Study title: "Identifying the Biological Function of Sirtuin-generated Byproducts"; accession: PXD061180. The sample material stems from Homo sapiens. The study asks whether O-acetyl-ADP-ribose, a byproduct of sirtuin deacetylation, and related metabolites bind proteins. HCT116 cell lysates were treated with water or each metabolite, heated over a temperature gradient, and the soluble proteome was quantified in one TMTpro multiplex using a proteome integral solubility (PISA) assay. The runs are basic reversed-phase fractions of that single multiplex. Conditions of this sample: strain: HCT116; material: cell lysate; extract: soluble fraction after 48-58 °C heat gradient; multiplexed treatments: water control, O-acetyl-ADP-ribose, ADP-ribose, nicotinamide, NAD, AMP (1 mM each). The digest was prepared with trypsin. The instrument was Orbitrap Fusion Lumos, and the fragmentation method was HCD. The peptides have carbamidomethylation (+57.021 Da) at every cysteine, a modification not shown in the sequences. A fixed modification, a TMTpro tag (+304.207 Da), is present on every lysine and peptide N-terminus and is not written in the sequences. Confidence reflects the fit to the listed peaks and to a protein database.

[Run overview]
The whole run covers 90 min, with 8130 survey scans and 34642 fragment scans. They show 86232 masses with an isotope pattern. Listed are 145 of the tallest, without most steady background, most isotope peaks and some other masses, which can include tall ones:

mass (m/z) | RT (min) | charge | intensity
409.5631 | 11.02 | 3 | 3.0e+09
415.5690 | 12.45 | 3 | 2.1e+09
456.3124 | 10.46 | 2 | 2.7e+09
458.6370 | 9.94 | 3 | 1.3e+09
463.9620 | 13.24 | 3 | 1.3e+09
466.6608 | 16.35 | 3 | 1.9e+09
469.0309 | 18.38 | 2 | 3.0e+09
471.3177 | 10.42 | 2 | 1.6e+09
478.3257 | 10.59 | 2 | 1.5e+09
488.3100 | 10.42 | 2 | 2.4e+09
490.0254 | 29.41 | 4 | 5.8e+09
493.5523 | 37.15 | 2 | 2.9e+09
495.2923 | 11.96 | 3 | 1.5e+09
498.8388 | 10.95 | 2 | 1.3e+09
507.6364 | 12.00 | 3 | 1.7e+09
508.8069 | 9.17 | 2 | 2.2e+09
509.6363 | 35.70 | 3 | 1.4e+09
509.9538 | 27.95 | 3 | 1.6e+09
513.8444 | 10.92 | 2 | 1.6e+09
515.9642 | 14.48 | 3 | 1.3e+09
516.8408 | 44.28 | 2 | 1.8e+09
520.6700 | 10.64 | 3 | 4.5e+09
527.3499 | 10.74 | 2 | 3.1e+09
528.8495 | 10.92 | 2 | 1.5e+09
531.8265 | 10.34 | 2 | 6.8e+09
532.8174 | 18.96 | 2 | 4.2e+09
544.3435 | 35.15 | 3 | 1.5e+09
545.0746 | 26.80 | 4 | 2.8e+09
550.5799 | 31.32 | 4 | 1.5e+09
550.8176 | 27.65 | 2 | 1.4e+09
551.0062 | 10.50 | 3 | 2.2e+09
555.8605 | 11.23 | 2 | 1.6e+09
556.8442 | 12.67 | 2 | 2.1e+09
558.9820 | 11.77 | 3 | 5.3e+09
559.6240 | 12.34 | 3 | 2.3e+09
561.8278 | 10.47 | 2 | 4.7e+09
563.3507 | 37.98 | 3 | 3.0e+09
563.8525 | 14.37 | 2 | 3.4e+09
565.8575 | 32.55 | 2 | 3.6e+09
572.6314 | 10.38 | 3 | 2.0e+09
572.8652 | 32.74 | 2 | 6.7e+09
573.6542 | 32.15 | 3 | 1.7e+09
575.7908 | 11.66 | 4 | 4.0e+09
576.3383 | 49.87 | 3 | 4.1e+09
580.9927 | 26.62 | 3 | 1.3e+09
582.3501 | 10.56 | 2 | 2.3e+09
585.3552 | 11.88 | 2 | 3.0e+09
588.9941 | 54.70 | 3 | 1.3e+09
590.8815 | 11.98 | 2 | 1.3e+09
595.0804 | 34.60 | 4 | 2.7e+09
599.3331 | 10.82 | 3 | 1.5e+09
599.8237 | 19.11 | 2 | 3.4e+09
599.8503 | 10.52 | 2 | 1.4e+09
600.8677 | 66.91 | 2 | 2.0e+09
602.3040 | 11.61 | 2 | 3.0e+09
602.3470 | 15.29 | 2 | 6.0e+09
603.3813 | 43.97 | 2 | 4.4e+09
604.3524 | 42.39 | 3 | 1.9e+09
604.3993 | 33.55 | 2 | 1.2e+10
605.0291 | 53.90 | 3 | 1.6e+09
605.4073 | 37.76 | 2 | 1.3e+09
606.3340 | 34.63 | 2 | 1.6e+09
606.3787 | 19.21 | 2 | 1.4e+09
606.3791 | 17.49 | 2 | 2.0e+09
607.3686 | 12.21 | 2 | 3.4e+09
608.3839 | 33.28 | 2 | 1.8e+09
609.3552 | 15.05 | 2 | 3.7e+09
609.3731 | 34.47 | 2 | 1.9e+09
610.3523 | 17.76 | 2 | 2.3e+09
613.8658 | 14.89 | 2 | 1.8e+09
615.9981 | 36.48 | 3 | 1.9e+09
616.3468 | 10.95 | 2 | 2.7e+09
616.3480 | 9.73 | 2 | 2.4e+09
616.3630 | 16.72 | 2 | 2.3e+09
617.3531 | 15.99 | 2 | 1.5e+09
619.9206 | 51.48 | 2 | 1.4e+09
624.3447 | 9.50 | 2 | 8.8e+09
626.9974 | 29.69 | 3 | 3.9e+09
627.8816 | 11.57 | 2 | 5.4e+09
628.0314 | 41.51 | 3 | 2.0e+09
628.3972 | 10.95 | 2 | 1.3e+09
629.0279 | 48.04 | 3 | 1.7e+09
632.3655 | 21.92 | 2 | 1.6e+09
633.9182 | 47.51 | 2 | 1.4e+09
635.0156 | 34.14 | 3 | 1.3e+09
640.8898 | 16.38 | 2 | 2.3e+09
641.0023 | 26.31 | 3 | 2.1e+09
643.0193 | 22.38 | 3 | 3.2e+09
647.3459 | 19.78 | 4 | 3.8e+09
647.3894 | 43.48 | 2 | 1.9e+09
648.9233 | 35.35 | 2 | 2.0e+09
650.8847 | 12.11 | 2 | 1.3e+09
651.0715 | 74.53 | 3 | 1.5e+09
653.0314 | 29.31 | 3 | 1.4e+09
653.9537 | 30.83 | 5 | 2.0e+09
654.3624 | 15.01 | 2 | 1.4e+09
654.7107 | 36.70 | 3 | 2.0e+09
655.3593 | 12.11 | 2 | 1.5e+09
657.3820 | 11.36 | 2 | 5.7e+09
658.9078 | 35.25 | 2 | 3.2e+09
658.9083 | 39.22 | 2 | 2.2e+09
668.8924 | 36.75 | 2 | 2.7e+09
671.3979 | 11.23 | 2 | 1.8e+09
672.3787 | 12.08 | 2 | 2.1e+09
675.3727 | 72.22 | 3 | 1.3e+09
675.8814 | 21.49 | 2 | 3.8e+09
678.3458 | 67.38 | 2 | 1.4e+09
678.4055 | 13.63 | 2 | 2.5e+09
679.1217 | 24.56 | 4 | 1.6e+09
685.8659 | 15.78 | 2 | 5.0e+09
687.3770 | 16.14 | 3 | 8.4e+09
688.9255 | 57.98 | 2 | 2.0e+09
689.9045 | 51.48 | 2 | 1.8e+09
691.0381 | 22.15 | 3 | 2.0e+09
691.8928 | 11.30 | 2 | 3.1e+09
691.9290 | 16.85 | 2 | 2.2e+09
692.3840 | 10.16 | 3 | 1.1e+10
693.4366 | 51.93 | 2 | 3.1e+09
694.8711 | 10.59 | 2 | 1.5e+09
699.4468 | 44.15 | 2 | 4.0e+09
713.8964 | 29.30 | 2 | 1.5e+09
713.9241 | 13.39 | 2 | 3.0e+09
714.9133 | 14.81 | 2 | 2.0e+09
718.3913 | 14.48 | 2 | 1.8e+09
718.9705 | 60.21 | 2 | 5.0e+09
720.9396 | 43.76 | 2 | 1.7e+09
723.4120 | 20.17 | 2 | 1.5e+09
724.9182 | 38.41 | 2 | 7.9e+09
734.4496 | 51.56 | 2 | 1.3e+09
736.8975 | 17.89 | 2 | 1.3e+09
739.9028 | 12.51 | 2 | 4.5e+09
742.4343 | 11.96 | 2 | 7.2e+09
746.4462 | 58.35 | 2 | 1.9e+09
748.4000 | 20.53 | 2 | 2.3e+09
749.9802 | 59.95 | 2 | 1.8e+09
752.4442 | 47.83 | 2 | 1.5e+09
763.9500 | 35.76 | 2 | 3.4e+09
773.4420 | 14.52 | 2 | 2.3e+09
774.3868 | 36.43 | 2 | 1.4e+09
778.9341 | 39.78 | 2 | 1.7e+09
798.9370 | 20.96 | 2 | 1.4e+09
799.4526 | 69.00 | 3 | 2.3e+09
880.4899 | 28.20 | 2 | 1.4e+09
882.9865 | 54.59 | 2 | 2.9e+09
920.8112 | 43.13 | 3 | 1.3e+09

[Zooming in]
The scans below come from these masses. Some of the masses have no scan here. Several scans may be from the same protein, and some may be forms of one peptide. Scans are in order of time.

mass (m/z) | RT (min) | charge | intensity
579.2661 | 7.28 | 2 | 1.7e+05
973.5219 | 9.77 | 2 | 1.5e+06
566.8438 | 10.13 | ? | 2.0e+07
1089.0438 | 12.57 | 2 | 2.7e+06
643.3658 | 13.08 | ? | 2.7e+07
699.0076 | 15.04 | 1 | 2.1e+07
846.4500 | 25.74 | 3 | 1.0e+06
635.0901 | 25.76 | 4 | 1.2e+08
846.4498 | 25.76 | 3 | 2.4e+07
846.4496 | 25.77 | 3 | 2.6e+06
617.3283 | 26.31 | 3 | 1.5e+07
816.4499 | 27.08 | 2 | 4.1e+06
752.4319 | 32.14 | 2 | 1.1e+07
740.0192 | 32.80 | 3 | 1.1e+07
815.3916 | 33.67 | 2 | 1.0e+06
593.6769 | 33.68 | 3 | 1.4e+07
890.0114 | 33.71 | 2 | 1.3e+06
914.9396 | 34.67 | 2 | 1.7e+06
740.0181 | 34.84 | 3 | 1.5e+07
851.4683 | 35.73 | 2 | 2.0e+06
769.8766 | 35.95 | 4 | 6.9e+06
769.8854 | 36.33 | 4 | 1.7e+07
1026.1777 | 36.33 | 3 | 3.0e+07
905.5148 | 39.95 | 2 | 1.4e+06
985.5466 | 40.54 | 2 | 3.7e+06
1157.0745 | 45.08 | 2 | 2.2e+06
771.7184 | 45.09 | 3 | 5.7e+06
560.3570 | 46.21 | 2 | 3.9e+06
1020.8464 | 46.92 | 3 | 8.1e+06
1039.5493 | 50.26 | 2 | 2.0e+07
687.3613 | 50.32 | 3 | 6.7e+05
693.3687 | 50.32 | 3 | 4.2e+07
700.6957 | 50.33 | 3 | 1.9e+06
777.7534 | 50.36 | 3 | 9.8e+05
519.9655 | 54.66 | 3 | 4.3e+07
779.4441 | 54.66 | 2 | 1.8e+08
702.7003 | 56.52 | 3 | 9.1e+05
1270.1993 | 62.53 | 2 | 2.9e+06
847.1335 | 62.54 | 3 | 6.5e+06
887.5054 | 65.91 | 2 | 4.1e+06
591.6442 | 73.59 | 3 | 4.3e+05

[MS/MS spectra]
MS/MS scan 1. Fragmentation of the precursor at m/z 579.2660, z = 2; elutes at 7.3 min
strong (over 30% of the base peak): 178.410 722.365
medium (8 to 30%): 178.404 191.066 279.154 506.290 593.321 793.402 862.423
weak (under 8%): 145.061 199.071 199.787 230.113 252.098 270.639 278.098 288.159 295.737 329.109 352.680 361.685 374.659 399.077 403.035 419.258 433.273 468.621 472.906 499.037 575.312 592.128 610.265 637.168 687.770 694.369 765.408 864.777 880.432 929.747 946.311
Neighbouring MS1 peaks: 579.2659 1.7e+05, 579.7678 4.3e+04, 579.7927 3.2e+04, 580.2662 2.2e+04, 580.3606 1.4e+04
Explained peaks:
191.066  y2
278.098  y3
419.258  b1
506.290  b2
593.321  b3
722.365  b4
793.402  b5
880.432  b6
575.312  b3-H2O
862.423  b6-H2O
694.369  a4
765.408  a5
Top candidate: NSSEASSGD (confidence 99%)

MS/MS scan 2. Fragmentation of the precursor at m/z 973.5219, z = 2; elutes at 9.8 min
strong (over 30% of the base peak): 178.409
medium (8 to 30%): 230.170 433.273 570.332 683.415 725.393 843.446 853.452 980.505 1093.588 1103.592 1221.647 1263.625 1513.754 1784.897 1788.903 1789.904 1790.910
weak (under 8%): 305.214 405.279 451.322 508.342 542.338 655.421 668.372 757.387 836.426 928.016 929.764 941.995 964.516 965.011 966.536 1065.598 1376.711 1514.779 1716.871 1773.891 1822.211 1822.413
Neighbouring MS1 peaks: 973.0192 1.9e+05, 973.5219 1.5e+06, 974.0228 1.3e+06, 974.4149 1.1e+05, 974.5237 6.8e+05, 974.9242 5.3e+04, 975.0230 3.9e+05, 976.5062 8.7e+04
Explained peaks:
451.322  y1
508.342  y2
668.372  y3
725.393  y4
853.452  y5
966.536  y6
1103.592  y7
1263.625  y8
1376.711  y9
757.387  y10++
433.273  b1
570.332  b2
683.415  b3
843.446  b4
980.505  b5
1093.588  b6
1221.647  b7
836.426  y5-NH3
405.279  a1
542.338  a2
655.421  a3
1065.598  a6
964.516  prec-H2O++
965.011  prec-NH3++
305.214  tag ion
Top candidate: QHICHIQGCGK (confidence 99%)

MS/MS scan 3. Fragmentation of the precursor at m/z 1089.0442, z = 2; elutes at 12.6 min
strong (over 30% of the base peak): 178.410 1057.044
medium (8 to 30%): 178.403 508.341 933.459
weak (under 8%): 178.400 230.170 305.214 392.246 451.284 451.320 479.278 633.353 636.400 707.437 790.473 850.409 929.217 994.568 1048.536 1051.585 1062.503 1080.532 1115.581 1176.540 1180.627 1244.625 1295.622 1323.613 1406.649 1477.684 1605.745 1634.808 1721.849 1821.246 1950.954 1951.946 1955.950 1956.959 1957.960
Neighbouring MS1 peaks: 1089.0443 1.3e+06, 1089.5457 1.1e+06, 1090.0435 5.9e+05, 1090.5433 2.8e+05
Explained peaks:
451.320  y1
508.341  y2
636.400  y3
707.437  y4
1115.581  y8
1244.625  y9
392.246  b1
479.278  b2
633.353  b4
933.459  b7
1062.503  b8
1176.540  b10
1323.613  b11
790.473  y5-CH4SO
994.568  y7-CH4SO
1051.585  y8-CH4SO
1180.627  y9-CH4SO
1634.808  y14-CH4SO
1721.849  y15-CH4SO
1406.649  b12-CH4SO
1477.684  b13-CH4SO
1605.745  b14-CH4SO
451.284  a2
1295.622  a11
1057.044  prec-CH4SO++
1080.532  prec-NH3++
305.214  tag ion
Top candidate: SSPGGQDEGGFM[Oxidation]AQGK (confidence 99%)

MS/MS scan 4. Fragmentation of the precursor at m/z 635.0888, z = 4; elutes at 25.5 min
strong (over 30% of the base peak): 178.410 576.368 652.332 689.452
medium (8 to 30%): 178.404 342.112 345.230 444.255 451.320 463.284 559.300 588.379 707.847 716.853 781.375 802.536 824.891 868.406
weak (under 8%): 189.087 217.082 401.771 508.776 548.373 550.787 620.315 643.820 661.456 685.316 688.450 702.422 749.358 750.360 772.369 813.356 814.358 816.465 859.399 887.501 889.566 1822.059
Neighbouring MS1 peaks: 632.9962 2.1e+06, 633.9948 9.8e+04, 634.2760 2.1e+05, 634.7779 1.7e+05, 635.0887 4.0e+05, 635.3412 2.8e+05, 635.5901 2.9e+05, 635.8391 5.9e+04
Explained peaks:
451.320  y1
588.379  y2
702.422  y3
816.465  y4
887.501  y5
444.255  y5++
508.776  y6++
559.300  y7++
652.332  y9++
716.853  y10++
781.375  y11++
824.891  y12++
868.406  y13++
463.284  b2
576.368  b3
689.452  b4
802.536  b5
889.566  b6
550.787  y7-NH3++
643.820  y9-NH3++
707.847  y10-H2O++
772.369  y11-H2O++
859.399  y13-H2O++
548.373  a3
661.456  a4
189.087  int. SE-CO
217.082  int. SE
Top candidate: GTILISSEEGETEANNHK (confidence 99%)

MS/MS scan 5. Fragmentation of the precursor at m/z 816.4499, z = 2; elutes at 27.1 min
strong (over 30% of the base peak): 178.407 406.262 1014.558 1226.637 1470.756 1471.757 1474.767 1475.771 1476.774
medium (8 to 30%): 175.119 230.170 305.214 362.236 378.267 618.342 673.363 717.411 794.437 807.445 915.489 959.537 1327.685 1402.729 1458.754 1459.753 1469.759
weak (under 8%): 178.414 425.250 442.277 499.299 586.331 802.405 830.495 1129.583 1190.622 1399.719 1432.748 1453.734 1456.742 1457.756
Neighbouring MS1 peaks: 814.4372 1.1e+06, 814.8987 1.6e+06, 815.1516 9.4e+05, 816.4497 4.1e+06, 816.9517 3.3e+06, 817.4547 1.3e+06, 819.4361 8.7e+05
Explained peaks:
175.119  y1
442.277  y4
499.299  y5
586.331  y6
673.363  y7
802.405  y8
915.489  y9
1014.558  y10
1129.583  y11
1226.637  y12
406.262  b1
618.342  b3
717.411  b4
830.495  b5
959.537  b6
1190.622  b9
425.250  y4-NH3
378.267  a1
807.445  prec-H2O++
305.214  tag ion
Top candidate: TPDVLESSGPAVR (confidence 99%)

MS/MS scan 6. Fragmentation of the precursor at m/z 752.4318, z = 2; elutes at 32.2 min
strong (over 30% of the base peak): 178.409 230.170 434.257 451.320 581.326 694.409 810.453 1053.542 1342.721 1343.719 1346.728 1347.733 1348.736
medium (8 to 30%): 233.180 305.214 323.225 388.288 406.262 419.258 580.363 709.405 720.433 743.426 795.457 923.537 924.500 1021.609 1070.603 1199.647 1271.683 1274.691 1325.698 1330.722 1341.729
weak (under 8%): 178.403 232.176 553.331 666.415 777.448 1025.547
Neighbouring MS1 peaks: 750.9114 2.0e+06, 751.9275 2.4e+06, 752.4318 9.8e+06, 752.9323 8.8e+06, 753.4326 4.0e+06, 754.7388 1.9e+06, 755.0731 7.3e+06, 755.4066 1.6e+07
Explained peaks:
451.320  y1
580.363  y2
709.405  y3
810.453  y4
923.537  y5
1070.603  y6
434.257  b1
581.326  b2
694.409  b3
795.457  b4
924.500  b5
1053.542  b6
777.448  b4-H2O
406.262  a1
553.331  a2
666.415  a3
1025.547  a6
743.426  prec-H2O++
305.214  tag ion
Top candidate: EFLTEEK (confidence 99%)

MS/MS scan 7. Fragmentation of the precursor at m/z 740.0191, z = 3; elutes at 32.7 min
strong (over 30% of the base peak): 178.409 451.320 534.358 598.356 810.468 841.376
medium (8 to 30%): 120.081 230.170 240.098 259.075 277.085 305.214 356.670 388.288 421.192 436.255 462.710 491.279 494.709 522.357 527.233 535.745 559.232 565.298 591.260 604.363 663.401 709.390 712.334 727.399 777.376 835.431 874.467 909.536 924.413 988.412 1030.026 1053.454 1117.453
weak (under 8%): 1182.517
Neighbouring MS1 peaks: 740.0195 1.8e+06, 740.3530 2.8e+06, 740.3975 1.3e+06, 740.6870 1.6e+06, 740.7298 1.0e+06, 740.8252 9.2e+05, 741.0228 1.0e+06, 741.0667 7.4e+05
Explained peaks:
451.320  y1
598.356  y2
727.399  y3
874.467  y4
436.255  b1
565.298  b2
988.412  b5
1117.453  b6
534.358  y2-CH4SO
663.401  y3-CH4SO
709.390  y3-H2O
810.468  y4-CH4SO
909.536  y5-CH4SO
120.081  imm. F
305.214  tag ion
Top candidate: MEM[Dioxidation]EMEQVFEM[Oxidation]K (confidence 45%); or MEMEM[Dioxidation]EQVFEM[Oxidation]K (confidence 40%)

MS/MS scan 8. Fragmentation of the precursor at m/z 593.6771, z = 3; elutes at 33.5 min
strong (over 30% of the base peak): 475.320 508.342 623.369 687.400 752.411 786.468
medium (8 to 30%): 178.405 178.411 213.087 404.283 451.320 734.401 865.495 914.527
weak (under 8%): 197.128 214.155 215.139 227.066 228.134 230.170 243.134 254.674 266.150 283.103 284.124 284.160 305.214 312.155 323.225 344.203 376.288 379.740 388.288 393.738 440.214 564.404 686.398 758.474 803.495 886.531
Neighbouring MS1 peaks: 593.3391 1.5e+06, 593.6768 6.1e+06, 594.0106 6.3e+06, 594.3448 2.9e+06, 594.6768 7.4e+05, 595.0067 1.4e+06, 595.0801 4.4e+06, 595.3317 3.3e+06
Explained peaks:
451.320  y1
508.342  y2
254.674  y2++
623.369  y3
752.411  y4
865.495  y5
404.283  b1
475.320  b2
687.400  b4
786.468  b5
914.527  b6
734.401  y4-H2O
376.288  a1
758.474  a5
886.531  a6
213.087  int. PD
215.139  int. IE-CO
228.134  int. VQ
243.134  int. IE
284.124  int. APD
312.155  int. PDV
440.214  int. PDVQ
305.214  tag ion
Top candidate: VAPDVQIEDGK (confidence 99%)

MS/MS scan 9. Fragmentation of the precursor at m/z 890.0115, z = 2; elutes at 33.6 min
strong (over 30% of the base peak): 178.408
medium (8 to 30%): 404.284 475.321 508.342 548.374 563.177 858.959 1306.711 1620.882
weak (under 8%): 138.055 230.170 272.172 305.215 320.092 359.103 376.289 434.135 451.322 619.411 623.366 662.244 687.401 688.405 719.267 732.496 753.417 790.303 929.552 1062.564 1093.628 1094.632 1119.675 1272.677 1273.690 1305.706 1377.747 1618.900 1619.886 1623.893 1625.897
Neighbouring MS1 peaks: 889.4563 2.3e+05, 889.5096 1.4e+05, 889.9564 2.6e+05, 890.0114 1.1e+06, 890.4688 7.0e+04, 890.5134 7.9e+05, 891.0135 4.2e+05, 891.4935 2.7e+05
Same neutral mass as scan 8, at another charge and at about the same time. The peaks in common include scan 8's b1, b2, b4, y1, y2 and y3.
Explained peaks:
451.322  y1
508.342  y2
623.366  y3
404.284  b1
475.321  b2
687.401  b4
376.289  a1
305.215  tag ion
Top candidate: VAPDVQIEDGK (confidence 99%)

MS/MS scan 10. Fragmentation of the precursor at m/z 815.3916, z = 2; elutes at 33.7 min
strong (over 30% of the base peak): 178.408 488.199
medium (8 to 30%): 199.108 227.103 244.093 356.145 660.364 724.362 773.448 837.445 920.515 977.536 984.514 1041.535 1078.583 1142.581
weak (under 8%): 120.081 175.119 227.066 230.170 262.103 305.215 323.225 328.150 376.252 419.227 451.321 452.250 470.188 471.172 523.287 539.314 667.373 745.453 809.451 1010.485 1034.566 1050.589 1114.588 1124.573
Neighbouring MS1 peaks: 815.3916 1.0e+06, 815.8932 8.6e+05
Explained peaks:
262.103  y2
488.199  y4
452.250  b1
523.287  b2
724.362  b4
837.445  b5
984.514  b6
1041.535  b7
1142.581  b8
244.093  y2-H2O
470.188  y4-H2O
471.172  y4-NH3
660.364  b4-CH4SO
773.448  b5-CH4SO
920.515  b6-CH4SO
977.536  b7-CH4SO
1078.583  b8-CH4SO
1124.573  b8-H2O
809.451  a5
1114.588  a8
328.150  int. TPE
356.145  int. PEE
419.227  int. IFGT
120.081  imm. F
305.215  tag ion
Top candidate: M[Oxidation]ASNIFGTPEEN (confidence 99%)

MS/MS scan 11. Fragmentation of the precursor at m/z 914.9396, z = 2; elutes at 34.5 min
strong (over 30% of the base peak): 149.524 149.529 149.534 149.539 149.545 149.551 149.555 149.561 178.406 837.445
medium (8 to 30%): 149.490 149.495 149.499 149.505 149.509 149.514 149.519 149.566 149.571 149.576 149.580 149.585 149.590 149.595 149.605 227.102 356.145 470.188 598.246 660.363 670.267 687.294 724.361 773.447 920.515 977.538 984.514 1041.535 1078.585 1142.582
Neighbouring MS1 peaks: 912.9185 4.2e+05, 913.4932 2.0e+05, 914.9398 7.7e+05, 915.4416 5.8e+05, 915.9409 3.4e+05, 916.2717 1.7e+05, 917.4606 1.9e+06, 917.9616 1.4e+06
Against scan 10, this peptide measures about 199.10 Da heavier. Shared peaks include that scan's b4, b5, b6, b7 and b8. Shifted by that mass: scan 10's y4 to 687.294 (y6 here).
Explained peaks:
687.294  y6
724.361  b4
837.445  b5
984.514  b6
1041.535  b7
1142.582  b8
670.267  y6-NH3
660.363  b4-CH4SO
773.447  b5-CH4SO
920.515  b6-CH4SO
977.538  b7-CH4SO
1078.585  b8-CH4SO
Top candidate: M[Oxidation]ASNIFGTPEENQA (confidence 85%)

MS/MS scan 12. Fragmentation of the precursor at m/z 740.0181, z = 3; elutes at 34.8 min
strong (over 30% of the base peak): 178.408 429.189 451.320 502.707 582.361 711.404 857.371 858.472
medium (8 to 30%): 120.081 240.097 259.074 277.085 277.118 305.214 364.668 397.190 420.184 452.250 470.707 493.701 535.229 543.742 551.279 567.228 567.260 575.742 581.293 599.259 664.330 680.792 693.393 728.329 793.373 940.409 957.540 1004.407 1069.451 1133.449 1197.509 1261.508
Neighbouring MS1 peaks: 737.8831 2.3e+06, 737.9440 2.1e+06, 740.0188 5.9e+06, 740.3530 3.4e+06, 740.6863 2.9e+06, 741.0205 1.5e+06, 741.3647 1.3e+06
Explained peaks:
451.320  y1
582.361  y2
711.404  y3
858.472  y4
957.540  y5
728.329  b3
857.371  b4
1004.407  b5
1133.449  b6
1261.508  b7
693.393  y3-H2O
940.409  b5-CH4SO
1069.451  b6-CH4SO
1197.509  b7-CH4SO
259.074  int. EM[Oxidation]-H2O
277.085  int. EM[Oxidation]
277.118  int. FE
120.081  imm. F
305.214  tag ion
Top candidate: M[Dioxidation]EMEM[Oxidation]EQVFEMK (confidence 65%); or MEM[Dioxidation]EM[Oxidation]EQVFEMK (confidence 25%)

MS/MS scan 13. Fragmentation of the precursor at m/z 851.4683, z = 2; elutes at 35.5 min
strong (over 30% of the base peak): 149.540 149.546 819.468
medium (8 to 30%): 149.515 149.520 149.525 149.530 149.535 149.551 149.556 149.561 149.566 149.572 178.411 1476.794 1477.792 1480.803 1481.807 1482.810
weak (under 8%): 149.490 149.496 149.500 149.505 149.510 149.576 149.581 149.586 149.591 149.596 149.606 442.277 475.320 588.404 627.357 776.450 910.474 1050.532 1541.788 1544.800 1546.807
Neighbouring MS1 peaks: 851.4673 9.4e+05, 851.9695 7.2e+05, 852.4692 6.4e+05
Explained peaks:
442.277  y4
627.357  y6
910.474  y9
475.320  b2
588.404  b3
1050.532  y11-CH4SO
819.468  prec-CH4SO++
Top candidate: GLLGM[Oxidation]GPEGQPLGR (confidence 80%)

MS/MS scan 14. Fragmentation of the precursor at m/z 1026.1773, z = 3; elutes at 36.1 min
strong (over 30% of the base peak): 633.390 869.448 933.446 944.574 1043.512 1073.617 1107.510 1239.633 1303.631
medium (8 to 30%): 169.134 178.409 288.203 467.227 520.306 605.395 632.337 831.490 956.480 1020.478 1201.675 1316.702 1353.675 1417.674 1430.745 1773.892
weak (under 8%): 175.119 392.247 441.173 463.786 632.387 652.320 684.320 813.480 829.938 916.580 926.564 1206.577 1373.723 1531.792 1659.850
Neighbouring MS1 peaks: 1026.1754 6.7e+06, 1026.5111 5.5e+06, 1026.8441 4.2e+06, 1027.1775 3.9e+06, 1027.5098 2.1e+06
Explained peaks:
175.119  y1
288.203  y2
632.337  y5
933.446  y8
467.227  y8++
1020.478  y9
1107.510  y10
1206.577  y11
1303.631  y12
652.320  y12++
1417.674  y13
392.247  b1
520.306  b2
633.390  b3
831.490  b5
944.574  b6
1073.617  b7
1201.675  b8
1316.702  b9
1373.723  b10
1430.745  b11
1531.792  b12
1659.850  b13
1773.892  b14
869.448  y8-CH4SO
956.480  y9-CH4SO
1043.512  y10-CH4SO
1239.633  y12-CH4SO
1353.675  y13-CH4SO
813.480  b5-H2O
926.564  b6-H2O
605.395  a3
916.580  a6
684.320  int. PTLEQD
Top candidate: SQLPTLEQDGGTQNPVSSPGM[Oxidation]SQELR (confidence 99%)

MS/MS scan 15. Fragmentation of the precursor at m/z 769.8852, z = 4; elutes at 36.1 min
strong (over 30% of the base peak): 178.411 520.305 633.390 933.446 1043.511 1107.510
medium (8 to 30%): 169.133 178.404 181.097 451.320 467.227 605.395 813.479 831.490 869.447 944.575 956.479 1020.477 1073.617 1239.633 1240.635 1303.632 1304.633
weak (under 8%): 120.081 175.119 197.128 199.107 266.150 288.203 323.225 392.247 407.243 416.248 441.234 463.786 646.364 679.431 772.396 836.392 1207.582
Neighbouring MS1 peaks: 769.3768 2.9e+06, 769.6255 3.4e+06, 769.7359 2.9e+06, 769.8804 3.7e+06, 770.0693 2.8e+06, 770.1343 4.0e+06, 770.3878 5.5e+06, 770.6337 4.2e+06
Same neutral mass as scan 14, in a different charge state and at about the same time. Recurring here: scan 14's b7, y1, y2, y8, y8++, y9, y10 and y12.
Explained peaks:
175.119  y1
288.203  y2
836.392  y7
933.446  y8
467.227  y8++
1020.477  y9
1107.510  y10
1303.632  y12
392.247  b1
520.305  b2
633.390  b3
831.490  b5
944.575  b6
1073.617  b7
772.396  y7-CH4SO
869.447  y8-CH4SO
956.479  y9-CH4SO
1043.511  y10-CH4SO
1239.633  y12-CH4SO
813.479  b5-H2O
605.395  a3
169.133  int. PV-CO
181.097  int. PT-H2O
197.128  int. PV
199.107  int. PT
441.234  int. PTLE
1240.635  y12-CH4SO M+1
1304.633  y12 M+1
Top candidate: SQLPTLEQDGGTQNPVSSPGM[Oxidation]SQELR (confidence 99%)

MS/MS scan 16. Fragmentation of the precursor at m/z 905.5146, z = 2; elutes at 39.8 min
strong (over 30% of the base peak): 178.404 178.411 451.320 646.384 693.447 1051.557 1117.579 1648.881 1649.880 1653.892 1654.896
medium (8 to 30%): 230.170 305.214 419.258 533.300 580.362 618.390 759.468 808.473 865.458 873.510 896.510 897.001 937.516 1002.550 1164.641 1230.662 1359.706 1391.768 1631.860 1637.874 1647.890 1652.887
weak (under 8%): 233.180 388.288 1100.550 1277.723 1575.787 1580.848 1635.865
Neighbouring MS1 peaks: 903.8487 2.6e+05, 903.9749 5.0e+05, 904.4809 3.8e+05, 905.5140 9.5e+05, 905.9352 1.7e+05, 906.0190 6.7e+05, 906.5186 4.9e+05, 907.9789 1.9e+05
Explained peaks:
451.320  y1
580.362  y2
693.447  y3
808.473  y4
937.516  y5
1051.557  y6
1164.641  y7
1277.723  y8
1391.768  y9
419.258  b1
533.300  b2
646.384  b3
759.468  b4
873.510  b5
1002.550  b6
1117.579  b7
1230.662  b8
1359.706  b9
1100.550  b7-NH3
618.390  a3
896.510  prec-H2O++
897.001  prec-NH3++
305.214  tag ion
Top candidate: NNLLNEDLEK (confidence 99%)

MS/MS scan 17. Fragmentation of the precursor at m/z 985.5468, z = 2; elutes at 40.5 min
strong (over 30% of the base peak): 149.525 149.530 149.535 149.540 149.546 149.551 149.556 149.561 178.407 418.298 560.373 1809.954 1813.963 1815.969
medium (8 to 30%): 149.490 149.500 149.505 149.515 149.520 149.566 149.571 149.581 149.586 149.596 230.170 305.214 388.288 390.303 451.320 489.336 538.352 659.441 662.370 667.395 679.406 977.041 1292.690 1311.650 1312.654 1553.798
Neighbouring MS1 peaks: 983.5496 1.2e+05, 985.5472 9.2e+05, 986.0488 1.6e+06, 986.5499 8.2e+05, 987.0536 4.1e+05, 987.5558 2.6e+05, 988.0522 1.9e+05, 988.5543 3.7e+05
Explained peaks:
451.320  y1
679.406  y3
1311.650  y9
418.298  b1
489.336  b2
560.373  b3
659.441  b4
390.303  a1
977.041  prec-NH3++
305.214  tag ion
Top candidate: LAAVTYN[Ammonia-loss]GVDNNK (confidence 65%)

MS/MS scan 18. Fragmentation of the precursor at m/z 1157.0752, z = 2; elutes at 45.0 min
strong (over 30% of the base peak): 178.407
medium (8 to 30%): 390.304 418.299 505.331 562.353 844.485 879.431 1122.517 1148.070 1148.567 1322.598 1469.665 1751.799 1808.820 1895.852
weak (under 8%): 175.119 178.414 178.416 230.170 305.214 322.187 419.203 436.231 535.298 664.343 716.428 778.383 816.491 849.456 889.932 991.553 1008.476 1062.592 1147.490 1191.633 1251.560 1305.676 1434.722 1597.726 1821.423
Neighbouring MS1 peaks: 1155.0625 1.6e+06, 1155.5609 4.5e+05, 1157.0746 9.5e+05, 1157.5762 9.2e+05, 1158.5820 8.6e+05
Explained peaks:
175.119  y1
322.187  y2
436.231  y3
535.298  y4
664.343  y5
778.383  y6
879.431  y7
1008.476  y8
1122.517  y9
1251.560  y10
1322.598  y11
1469.665  y12
1597.726  y13
1751.799  y15
1808.820  y16
1895.852  y17
418.299  b1
505.331  b2
562.353  b3
716.428  b5
844.485  b6
991.553  b7
1062.592  b8
1191.633  b9
1305.676  b10
1434.722  b11
419.203  y3-NH3
390.304  a1
816.491  a6
1148.070  prec-H2O++
1148.567  prec-NH3++
305.214  tag ion
Top candidate: LSGPGQFAENETNEVNFR (confidence 99%)

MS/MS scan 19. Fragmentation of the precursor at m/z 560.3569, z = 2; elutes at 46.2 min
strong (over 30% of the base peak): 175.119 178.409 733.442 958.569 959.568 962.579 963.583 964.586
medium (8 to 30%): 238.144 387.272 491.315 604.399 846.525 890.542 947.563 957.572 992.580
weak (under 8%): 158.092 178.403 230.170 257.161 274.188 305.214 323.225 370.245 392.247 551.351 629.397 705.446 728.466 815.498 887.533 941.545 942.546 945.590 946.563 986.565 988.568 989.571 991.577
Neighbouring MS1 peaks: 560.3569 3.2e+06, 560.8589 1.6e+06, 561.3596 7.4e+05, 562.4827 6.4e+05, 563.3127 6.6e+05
Explained peaks:
175.119  y1
274.188  y2
387.272  y3
629.397  y5
728.466  y6
392.247  b1
491.315  b2
604.399  b3
733.442  b4
846.525  b5
945.590  b6
158.092  y1-NH3
257.161  y2-NH3
370.245  y3-NH3
705.446  a4
551.351  prec-H2O++
305.214  tag ion
Top candidate: SVLELVR (confidence 99%)

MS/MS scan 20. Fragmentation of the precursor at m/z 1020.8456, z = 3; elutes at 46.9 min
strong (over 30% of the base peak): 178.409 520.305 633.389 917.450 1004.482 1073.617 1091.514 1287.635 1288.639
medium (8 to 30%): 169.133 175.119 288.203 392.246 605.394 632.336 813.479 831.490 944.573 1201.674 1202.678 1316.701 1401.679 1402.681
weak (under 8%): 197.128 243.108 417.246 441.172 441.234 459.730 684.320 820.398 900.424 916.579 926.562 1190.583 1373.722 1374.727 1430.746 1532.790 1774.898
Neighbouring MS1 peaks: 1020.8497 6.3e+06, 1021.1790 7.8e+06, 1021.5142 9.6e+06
Against scan 14, this peptide measures about 16.00 Da lighter. The peaks in common include that scan's b7, b8, b9, b10, b11, y1, y2 and y5. Moved by the same mass: scan 14's y8 to 917.450, y9 to 1004.482, y10 to 1091.514, y11 to 1190.583, y12 to 1287.635.
Explained peaks:
175.119  y1
288.203  y2
417.246  y3
632.336  y5
820.398  y7
917.450  y8
1004.482  y9
1091.514  y10
1190.583  y11
1287.635  y12
1401.679  y13
392.246  b1
520.305  b2
633.389  b3
831.490  b5
944.573  b6
1073.617  b7
1201.674  b8
1316.701  b9
1373.722  b10
1430.746  b11
900.424  y8-NH3
813.479  b5-H2O
926.562  b6-H2O
605.394  a3
916.579  a6
169.133  int. PV-CO
197.128  int. PV
243.108  int. QN
441.234  int. PTLE
684.320  int. PTLEQD
1202.678  b8 M+1
1288.639  y12 M+1
1374.727  b10 M+1
1402.681  y13 M+1
Top candidate: SQLPTLEQDGGTQNPVSSPGMSQELR (confidence 99%)

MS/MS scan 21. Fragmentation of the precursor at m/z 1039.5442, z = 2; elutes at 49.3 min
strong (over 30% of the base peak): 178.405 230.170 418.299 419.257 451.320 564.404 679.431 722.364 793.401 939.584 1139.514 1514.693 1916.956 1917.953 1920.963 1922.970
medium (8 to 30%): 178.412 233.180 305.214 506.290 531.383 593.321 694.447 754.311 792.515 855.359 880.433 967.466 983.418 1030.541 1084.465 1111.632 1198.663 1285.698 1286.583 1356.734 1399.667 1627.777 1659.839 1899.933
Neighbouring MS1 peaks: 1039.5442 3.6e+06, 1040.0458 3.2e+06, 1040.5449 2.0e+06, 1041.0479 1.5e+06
Relative to scan 1, the neutral mass is about 920.56 Da heavier. Recurring here: scan 1's b1, b2, b3, b4, b5 and b6. Shifted by that mass: scan 1's y2 to 1111.632 (y7 here), y3 to 1198.663 (y8 here).
Explained peaks:
451.320  y1
564.404  y2
679.431  y3
792.515  y4
939.584  y5
1111.632  y7
1198.663  y8
1285.698  y9
1356.734  y10
1659.839  y13
419.257  b1
506.290  b2
593.321  b3
722.364  b4
793.401  b5
880.433  b6
967.466  b7
1139.514  b9
1286.583  b10
1399.667  b11
1514.693  b12
1627.777  b13
1030.541  prec-H2O++
305.214  tag ion
Top candidate: NSSEASSGDFLDLK (confidence 99%)

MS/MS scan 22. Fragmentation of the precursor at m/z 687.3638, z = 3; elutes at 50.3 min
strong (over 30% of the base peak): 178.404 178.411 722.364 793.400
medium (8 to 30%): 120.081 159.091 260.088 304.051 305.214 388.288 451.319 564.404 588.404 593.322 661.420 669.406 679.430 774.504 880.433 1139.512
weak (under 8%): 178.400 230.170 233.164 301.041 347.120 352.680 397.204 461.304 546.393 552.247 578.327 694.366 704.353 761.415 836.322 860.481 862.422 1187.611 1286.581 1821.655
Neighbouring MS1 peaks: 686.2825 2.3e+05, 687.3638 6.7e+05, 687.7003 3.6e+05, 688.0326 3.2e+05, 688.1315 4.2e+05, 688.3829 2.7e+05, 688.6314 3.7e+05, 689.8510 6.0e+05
Compared with scan 21, the neutral mass is about 18.00 Da lighter. Recurring here: that scan's b3, b4, b5, b6, b9, b10, y1 and y2. Shifted by that mass: that scan's y3 to 661.420, y4 to 774.504.
Explained peaks:
451.319  y1
564.404  y2
661.420  y3
774.504  y4
593.322  b3
722.364  b4
793.400  b5
880.433  b6
1139.512  b9
1286.581  b10
546.393  y2-H2O
704.353  b4-H2O
862.422  b6-H2O
694.366  a4
260.088  int. SGD
347.120  int. SSGD
120.081  imm. F
305.214  tag ion
Top candidate: NSSEASSGDFLD[Dehydrated]LK (confidence 85%)

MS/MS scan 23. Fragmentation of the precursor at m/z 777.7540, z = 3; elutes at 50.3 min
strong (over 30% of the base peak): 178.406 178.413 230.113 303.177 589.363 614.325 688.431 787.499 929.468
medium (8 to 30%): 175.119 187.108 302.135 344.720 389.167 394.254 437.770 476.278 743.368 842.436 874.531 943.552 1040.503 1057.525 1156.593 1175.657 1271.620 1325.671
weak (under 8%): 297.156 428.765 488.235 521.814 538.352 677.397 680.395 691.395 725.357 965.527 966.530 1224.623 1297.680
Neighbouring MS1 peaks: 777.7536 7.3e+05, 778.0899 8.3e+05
Explained peaks:
175.119  y1
303.177  y2
614.325  y5
743.368  y6
842.436  y7
929.468  y8
1057.525  y9
1156.593  y10
1271.620  y11
476.278  b2
589.363  b3
688.431  b4
787.499  b5
874.531  b6
1175.657  b9
725.357  y6-H2O
1040.503  y9-NH3
943.552  b7-H2O
187.108  int. VS
302.135  int. SVD
389.167  int. SSVD
Top candidate: NGLVVSSVDVQSVEPVDQR (confidence 99%)

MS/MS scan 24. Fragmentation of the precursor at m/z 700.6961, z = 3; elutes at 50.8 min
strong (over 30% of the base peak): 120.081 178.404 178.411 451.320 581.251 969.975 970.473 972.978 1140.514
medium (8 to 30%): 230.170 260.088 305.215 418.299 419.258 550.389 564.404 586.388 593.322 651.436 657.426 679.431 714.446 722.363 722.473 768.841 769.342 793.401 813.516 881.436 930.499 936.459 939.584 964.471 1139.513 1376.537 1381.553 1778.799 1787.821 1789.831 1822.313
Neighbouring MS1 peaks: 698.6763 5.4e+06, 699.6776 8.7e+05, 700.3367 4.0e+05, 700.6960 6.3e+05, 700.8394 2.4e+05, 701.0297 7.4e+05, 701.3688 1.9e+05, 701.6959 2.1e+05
Against scan 21, this peptide measures about 21.99 Da heavier. The peaks in common include scan 21's b1, b3, b4, b5, y1, y2, y3 and y5.
Explained peaks:
451.320  y1
564.404  y2
679.431  y3
939.584  y5
419.258  b1
593.322  b3
722.363  b4
793.401  b5
120.081  imm. F
305.215  tag ion
Top candidate: NSSEASSGDFLDLK, carrying a sodium ion in place of a proton (+21.982 Da) at an undetermined site (confidence 90%)

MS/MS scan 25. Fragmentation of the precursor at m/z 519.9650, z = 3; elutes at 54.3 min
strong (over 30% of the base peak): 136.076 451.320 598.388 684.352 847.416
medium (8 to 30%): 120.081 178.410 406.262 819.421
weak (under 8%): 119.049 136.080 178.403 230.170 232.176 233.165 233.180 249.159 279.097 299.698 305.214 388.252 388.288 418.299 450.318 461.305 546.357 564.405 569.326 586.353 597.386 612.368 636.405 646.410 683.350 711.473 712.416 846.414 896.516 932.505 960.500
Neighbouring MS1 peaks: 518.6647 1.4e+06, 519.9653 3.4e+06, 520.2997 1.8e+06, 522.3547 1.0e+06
Explained peaks:
451.320  y1
598.388  y2
299.698  y2++
711.473  y3
406.262  b1
569.326  b2
684.352  b3
847.416  b4
960.500  b5
819.421  a4
932.505  a5
279.097  int. YD
120.081  imm. F
136.076  imm. Y
305.214  tag ion
Top candidate: TYDYLFK (confidence 98%)

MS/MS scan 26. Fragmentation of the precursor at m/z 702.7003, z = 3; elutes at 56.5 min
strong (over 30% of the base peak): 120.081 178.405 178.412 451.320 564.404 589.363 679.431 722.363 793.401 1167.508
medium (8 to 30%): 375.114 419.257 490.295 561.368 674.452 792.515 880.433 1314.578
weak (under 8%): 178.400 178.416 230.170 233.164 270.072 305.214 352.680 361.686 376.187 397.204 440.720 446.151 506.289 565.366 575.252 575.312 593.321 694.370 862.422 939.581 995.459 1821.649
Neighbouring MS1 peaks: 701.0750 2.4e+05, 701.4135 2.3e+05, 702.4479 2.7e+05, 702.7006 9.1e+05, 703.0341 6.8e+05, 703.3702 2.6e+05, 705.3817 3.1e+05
Against scan 21, the neutral mass is about 28.01 Da heavier. The peaks in common include scan 21's b4, b5, b6, y1, y2, y3, y4 and y5. Shifted by that mass: scan 21's b7 to 995.459, b9 to 1167.508, b10 to 1314.578.
Explained peaks:
451.320  y1
564.404  y2
679.431  y3
792.515  y4
939.581  y5
419.257  b1
506.289  b2
593.321  b3
722.363  b4
793.401  b5
880.433  b6
995.459  b7
1167.508  b9
1314.578  b10
575.312  b3-H2O
862.422  b6-H2O
694.370  a4
375.114  int. SS[Formyl]GD
376.187  int. DFL
120.081  imm. F
305.214  tag ion
Top candidate: NSSEASS[Formyl]GDFLDLK (confidence 90%)

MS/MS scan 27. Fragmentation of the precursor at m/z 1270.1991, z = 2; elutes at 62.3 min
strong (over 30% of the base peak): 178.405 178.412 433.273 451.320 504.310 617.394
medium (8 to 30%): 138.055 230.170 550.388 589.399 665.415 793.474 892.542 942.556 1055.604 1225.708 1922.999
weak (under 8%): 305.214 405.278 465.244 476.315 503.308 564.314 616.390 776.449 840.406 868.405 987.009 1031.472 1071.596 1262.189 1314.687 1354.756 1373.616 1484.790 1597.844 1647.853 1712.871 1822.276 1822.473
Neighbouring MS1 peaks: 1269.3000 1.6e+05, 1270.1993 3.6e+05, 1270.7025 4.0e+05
Explained peaks:
451.320  y1
550.388  y2
665.415  y3
793.474  y4
892.542  y5
1055.604  y6
1225.708  y8
1354.756  y9
1597.844  y11
1712.871  y12
1922.999  y14
433.273  b1
504.310  b2
617.394  b3
942.556  b6
1071.596  b7
1314.687  b9
1484.790  b11
1647.853  b12
776.449  y4-NH3
405.278  a1
476.315  a2
589.399  a3
305.214  tag ion
Top candidate: QAIPLDENEGIYVQDVK (confidence 99%)

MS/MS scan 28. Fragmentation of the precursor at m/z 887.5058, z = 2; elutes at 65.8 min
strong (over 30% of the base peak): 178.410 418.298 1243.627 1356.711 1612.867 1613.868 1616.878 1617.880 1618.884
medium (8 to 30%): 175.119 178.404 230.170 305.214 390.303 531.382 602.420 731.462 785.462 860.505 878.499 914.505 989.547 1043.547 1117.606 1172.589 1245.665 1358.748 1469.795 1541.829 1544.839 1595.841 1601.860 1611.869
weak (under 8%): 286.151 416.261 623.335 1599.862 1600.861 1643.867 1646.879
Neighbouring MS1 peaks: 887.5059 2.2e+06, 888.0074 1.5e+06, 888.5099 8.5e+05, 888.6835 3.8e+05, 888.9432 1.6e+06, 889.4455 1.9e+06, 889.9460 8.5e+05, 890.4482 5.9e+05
Explained peaks:
175.119  y1
416.261  y3
785.462  y6
914.505  y7
1043.547  y8
1172.589  y9
1243.627  y10
1356.711  y11
418.298  b1
531.382  b2
602.420  b3
731.462  b4
860.505  b5
989.547  b6
1117.606  b7
1245.665  b8
1358.748  b9
286.151  y2-NH3
390.303  a1
878.499  prec-H2O++
305.214  tag ion
Top candidate: LLAEEEQQLLQR (confidence 99%)

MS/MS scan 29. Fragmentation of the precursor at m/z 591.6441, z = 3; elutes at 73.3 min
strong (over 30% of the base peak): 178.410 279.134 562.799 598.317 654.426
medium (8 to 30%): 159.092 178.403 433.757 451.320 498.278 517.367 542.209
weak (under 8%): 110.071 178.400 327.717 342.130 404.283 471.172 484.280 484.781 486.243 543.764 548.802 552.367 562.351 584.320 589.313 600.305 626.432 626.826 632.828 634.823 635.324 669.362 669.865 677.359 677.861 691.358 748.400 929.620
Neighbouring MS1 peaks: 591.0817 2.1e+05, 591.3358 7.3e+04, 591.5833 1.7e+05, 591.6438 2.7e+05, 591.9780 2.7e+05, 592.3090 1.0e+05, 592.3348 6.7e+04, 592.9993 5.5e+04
Explained peaks:
279.134  y2
404.283  b1
517.367  b2
654.426  b3
327.717  b3++
433.757  b5++
498.278  b6++
562.799  b7++
598.317  b8++
691.358  b9++
589.313  b8-H2O++
626.432  a3
342.130  int. PDE
471.172  int. PDEE
542.209  int. PDEEA
110.071  imm. H
159.092  imm. W
Top candidate: VLHPDEEAWLPY (confidence 99%)

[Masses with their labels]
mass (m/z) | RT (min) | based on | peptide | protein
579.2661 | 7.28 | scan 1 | NSSEASSGD | JPT1
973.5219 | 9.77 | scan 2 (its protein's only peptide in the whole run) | QHICHIQGCGK | SP1 (rests on one peptide)
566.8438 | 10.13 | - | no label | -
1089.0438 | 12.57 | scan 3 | SSPGGQDEGGFM[Oxidation]AQGK | PXN
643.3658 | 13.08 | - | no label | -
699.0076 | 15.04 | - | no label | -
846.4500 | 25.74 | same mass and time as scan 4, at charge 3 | GTILISSEEGETEANNHK | UBA2
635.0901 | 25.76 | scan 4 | GTILISSEEGETEANNHK | UBA2
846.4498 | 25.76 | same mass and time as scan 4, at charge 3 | GTILISSEEGETEANNHK | UBA2
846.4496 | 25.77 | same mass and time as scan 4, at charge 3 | GTILISSEEGETEANNHK | UBA2
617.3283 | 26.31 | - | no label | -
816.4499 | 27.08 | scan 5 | TPDVLESSGPAVR | RPS6KA4
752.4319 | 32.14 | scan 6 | EFLTEEK | RPS6KA4
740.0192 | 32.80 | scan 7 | MEM[Dioxidation]EMEQVFEM[Oxidation]K (site uncertain) | SEPTIN7
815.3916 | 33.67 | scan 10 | M[Oxidation]ASNIFGTPEEN | JPT1
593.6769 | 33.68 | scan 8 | VAPDVQIEDGK | UBA2
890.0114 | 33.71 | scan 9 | VAPDVQIEDGK | UBA2
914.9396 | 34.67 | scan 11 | M[Oxidation]ASNIFGTPEENQA | JPT1
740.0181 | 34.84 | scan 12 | M[Dioxidation]EMEM[Oxidation]EQVFEMK (site uncertain) | SEPTIN7
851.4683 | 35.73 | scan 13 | GLLGM[Oxidation]GPEGQPLGR (uncertain) | MVP, if the peptide is right
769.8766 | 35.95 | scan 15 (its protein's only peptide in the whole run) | SQLPTLEQDGGTQNPVSSPGM[Oxidation]SQELR | YAP1 (rests on one peptide)
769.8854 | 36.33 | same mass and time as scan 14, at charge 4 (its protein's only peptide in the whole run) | SQLPTLEQDGGTQNPVSSPGM[Oxidation]SQELR | YAP1 (rests on one peptide)
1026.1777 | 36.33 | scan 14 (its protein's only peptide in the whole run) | SQLPTLEQDGGTQNPVSSPGM[Oxidation]SQELR | YAP1 (rests on one peptide)
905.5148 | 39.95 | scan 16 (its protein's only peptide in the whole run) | NNLLNEDLEK | PACSIN1 (rests on one peptide)
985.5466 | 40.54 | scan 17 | LAAVTYN[Ammonia-loss]GVDNNK (uncertain) | SEPTIN7, if the peptide is right
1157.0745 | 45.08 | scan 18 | LSGPGQFAENETNEVNFR | ELOC
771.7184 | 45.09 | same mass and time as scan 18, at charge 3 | LSGPGQFAENETNEVNFR | ELOC
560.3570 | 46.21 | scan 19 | SVLELVR | RPS6KA4
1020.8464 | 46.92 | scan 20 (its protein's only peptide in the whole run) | SQLPTLEQDGGTQNPVSSPGMSQELR | YAP1 (rests on one peptide)
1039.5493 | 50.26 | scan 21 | NSSEASSGDFLDLK | JPT1
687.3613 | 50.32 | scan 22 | NSSEASSGDFLD[Dehydrated]LK | JPT1
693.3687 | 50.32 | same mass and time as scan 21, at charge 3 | NSSEASSGDFLDLK | JPT1
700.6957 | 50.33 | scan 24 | NSSEASSGDFLDLK with a sodium ion in place of a proton (+21.982 Da); the site is not settled | JPT1
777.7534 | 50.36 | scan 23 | NGLVVSSVDVQSVEPVDQR | MVP
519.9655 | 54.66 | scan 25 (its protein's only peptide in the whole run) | TYDYLFK | RAB8A (or a close relative) (rests on one peptide)
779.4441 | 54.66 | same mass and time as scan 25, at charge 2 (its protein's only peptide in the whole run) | TYDYLFK | RAB8A (or a close relative) (rests on one peptide)
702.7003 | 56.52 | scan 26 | NSSEASS[Formyl]GDFLDLK | JPT1
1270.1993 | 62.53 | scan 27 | QAIPLDENEGIYVQDVK | MVP
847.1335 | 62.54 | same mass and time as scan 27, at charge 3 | QAIPLDENEGIYVQDVK | MVP
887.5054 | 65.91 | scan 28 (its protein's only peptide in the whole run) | LLAEEEQQLLQR | TRIM11 (rests on one peptide)
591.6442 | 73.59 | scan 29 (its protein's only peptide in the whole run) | VLHPDEEAWLPY | ROBO3 (rests on one peptide)

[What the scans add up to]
- Scans 1, 10, 11, 21, 22, 24 and 26: 4 peptides of Jupiter microtubule associated homolog 1 (JPT1, Q9UK76). These scans cover residues 47-60 and 86-99 of its 154 residues.
- Scans 4, 8 and 9: 2 peptides of SUMO-activating enzyme subunit 2 (UBA2, Q9UBT2). These scans cover residues 476-504 of its 640 residues.
- Scans 5, 6 and 19: 3 peptides of Ribosomal protein S6 kinase alpha-4 (RPS6KA4, O75676). These scans cover residues 87-93, 185-191 and 687-699 of its 772 residues.
- Scans 23 and 27: 2 peptides of Major vault protein (MVP, Q14764). These scans cover residues 378-394 and 631-649 of its 893 residues. Scan 13 may belong here too.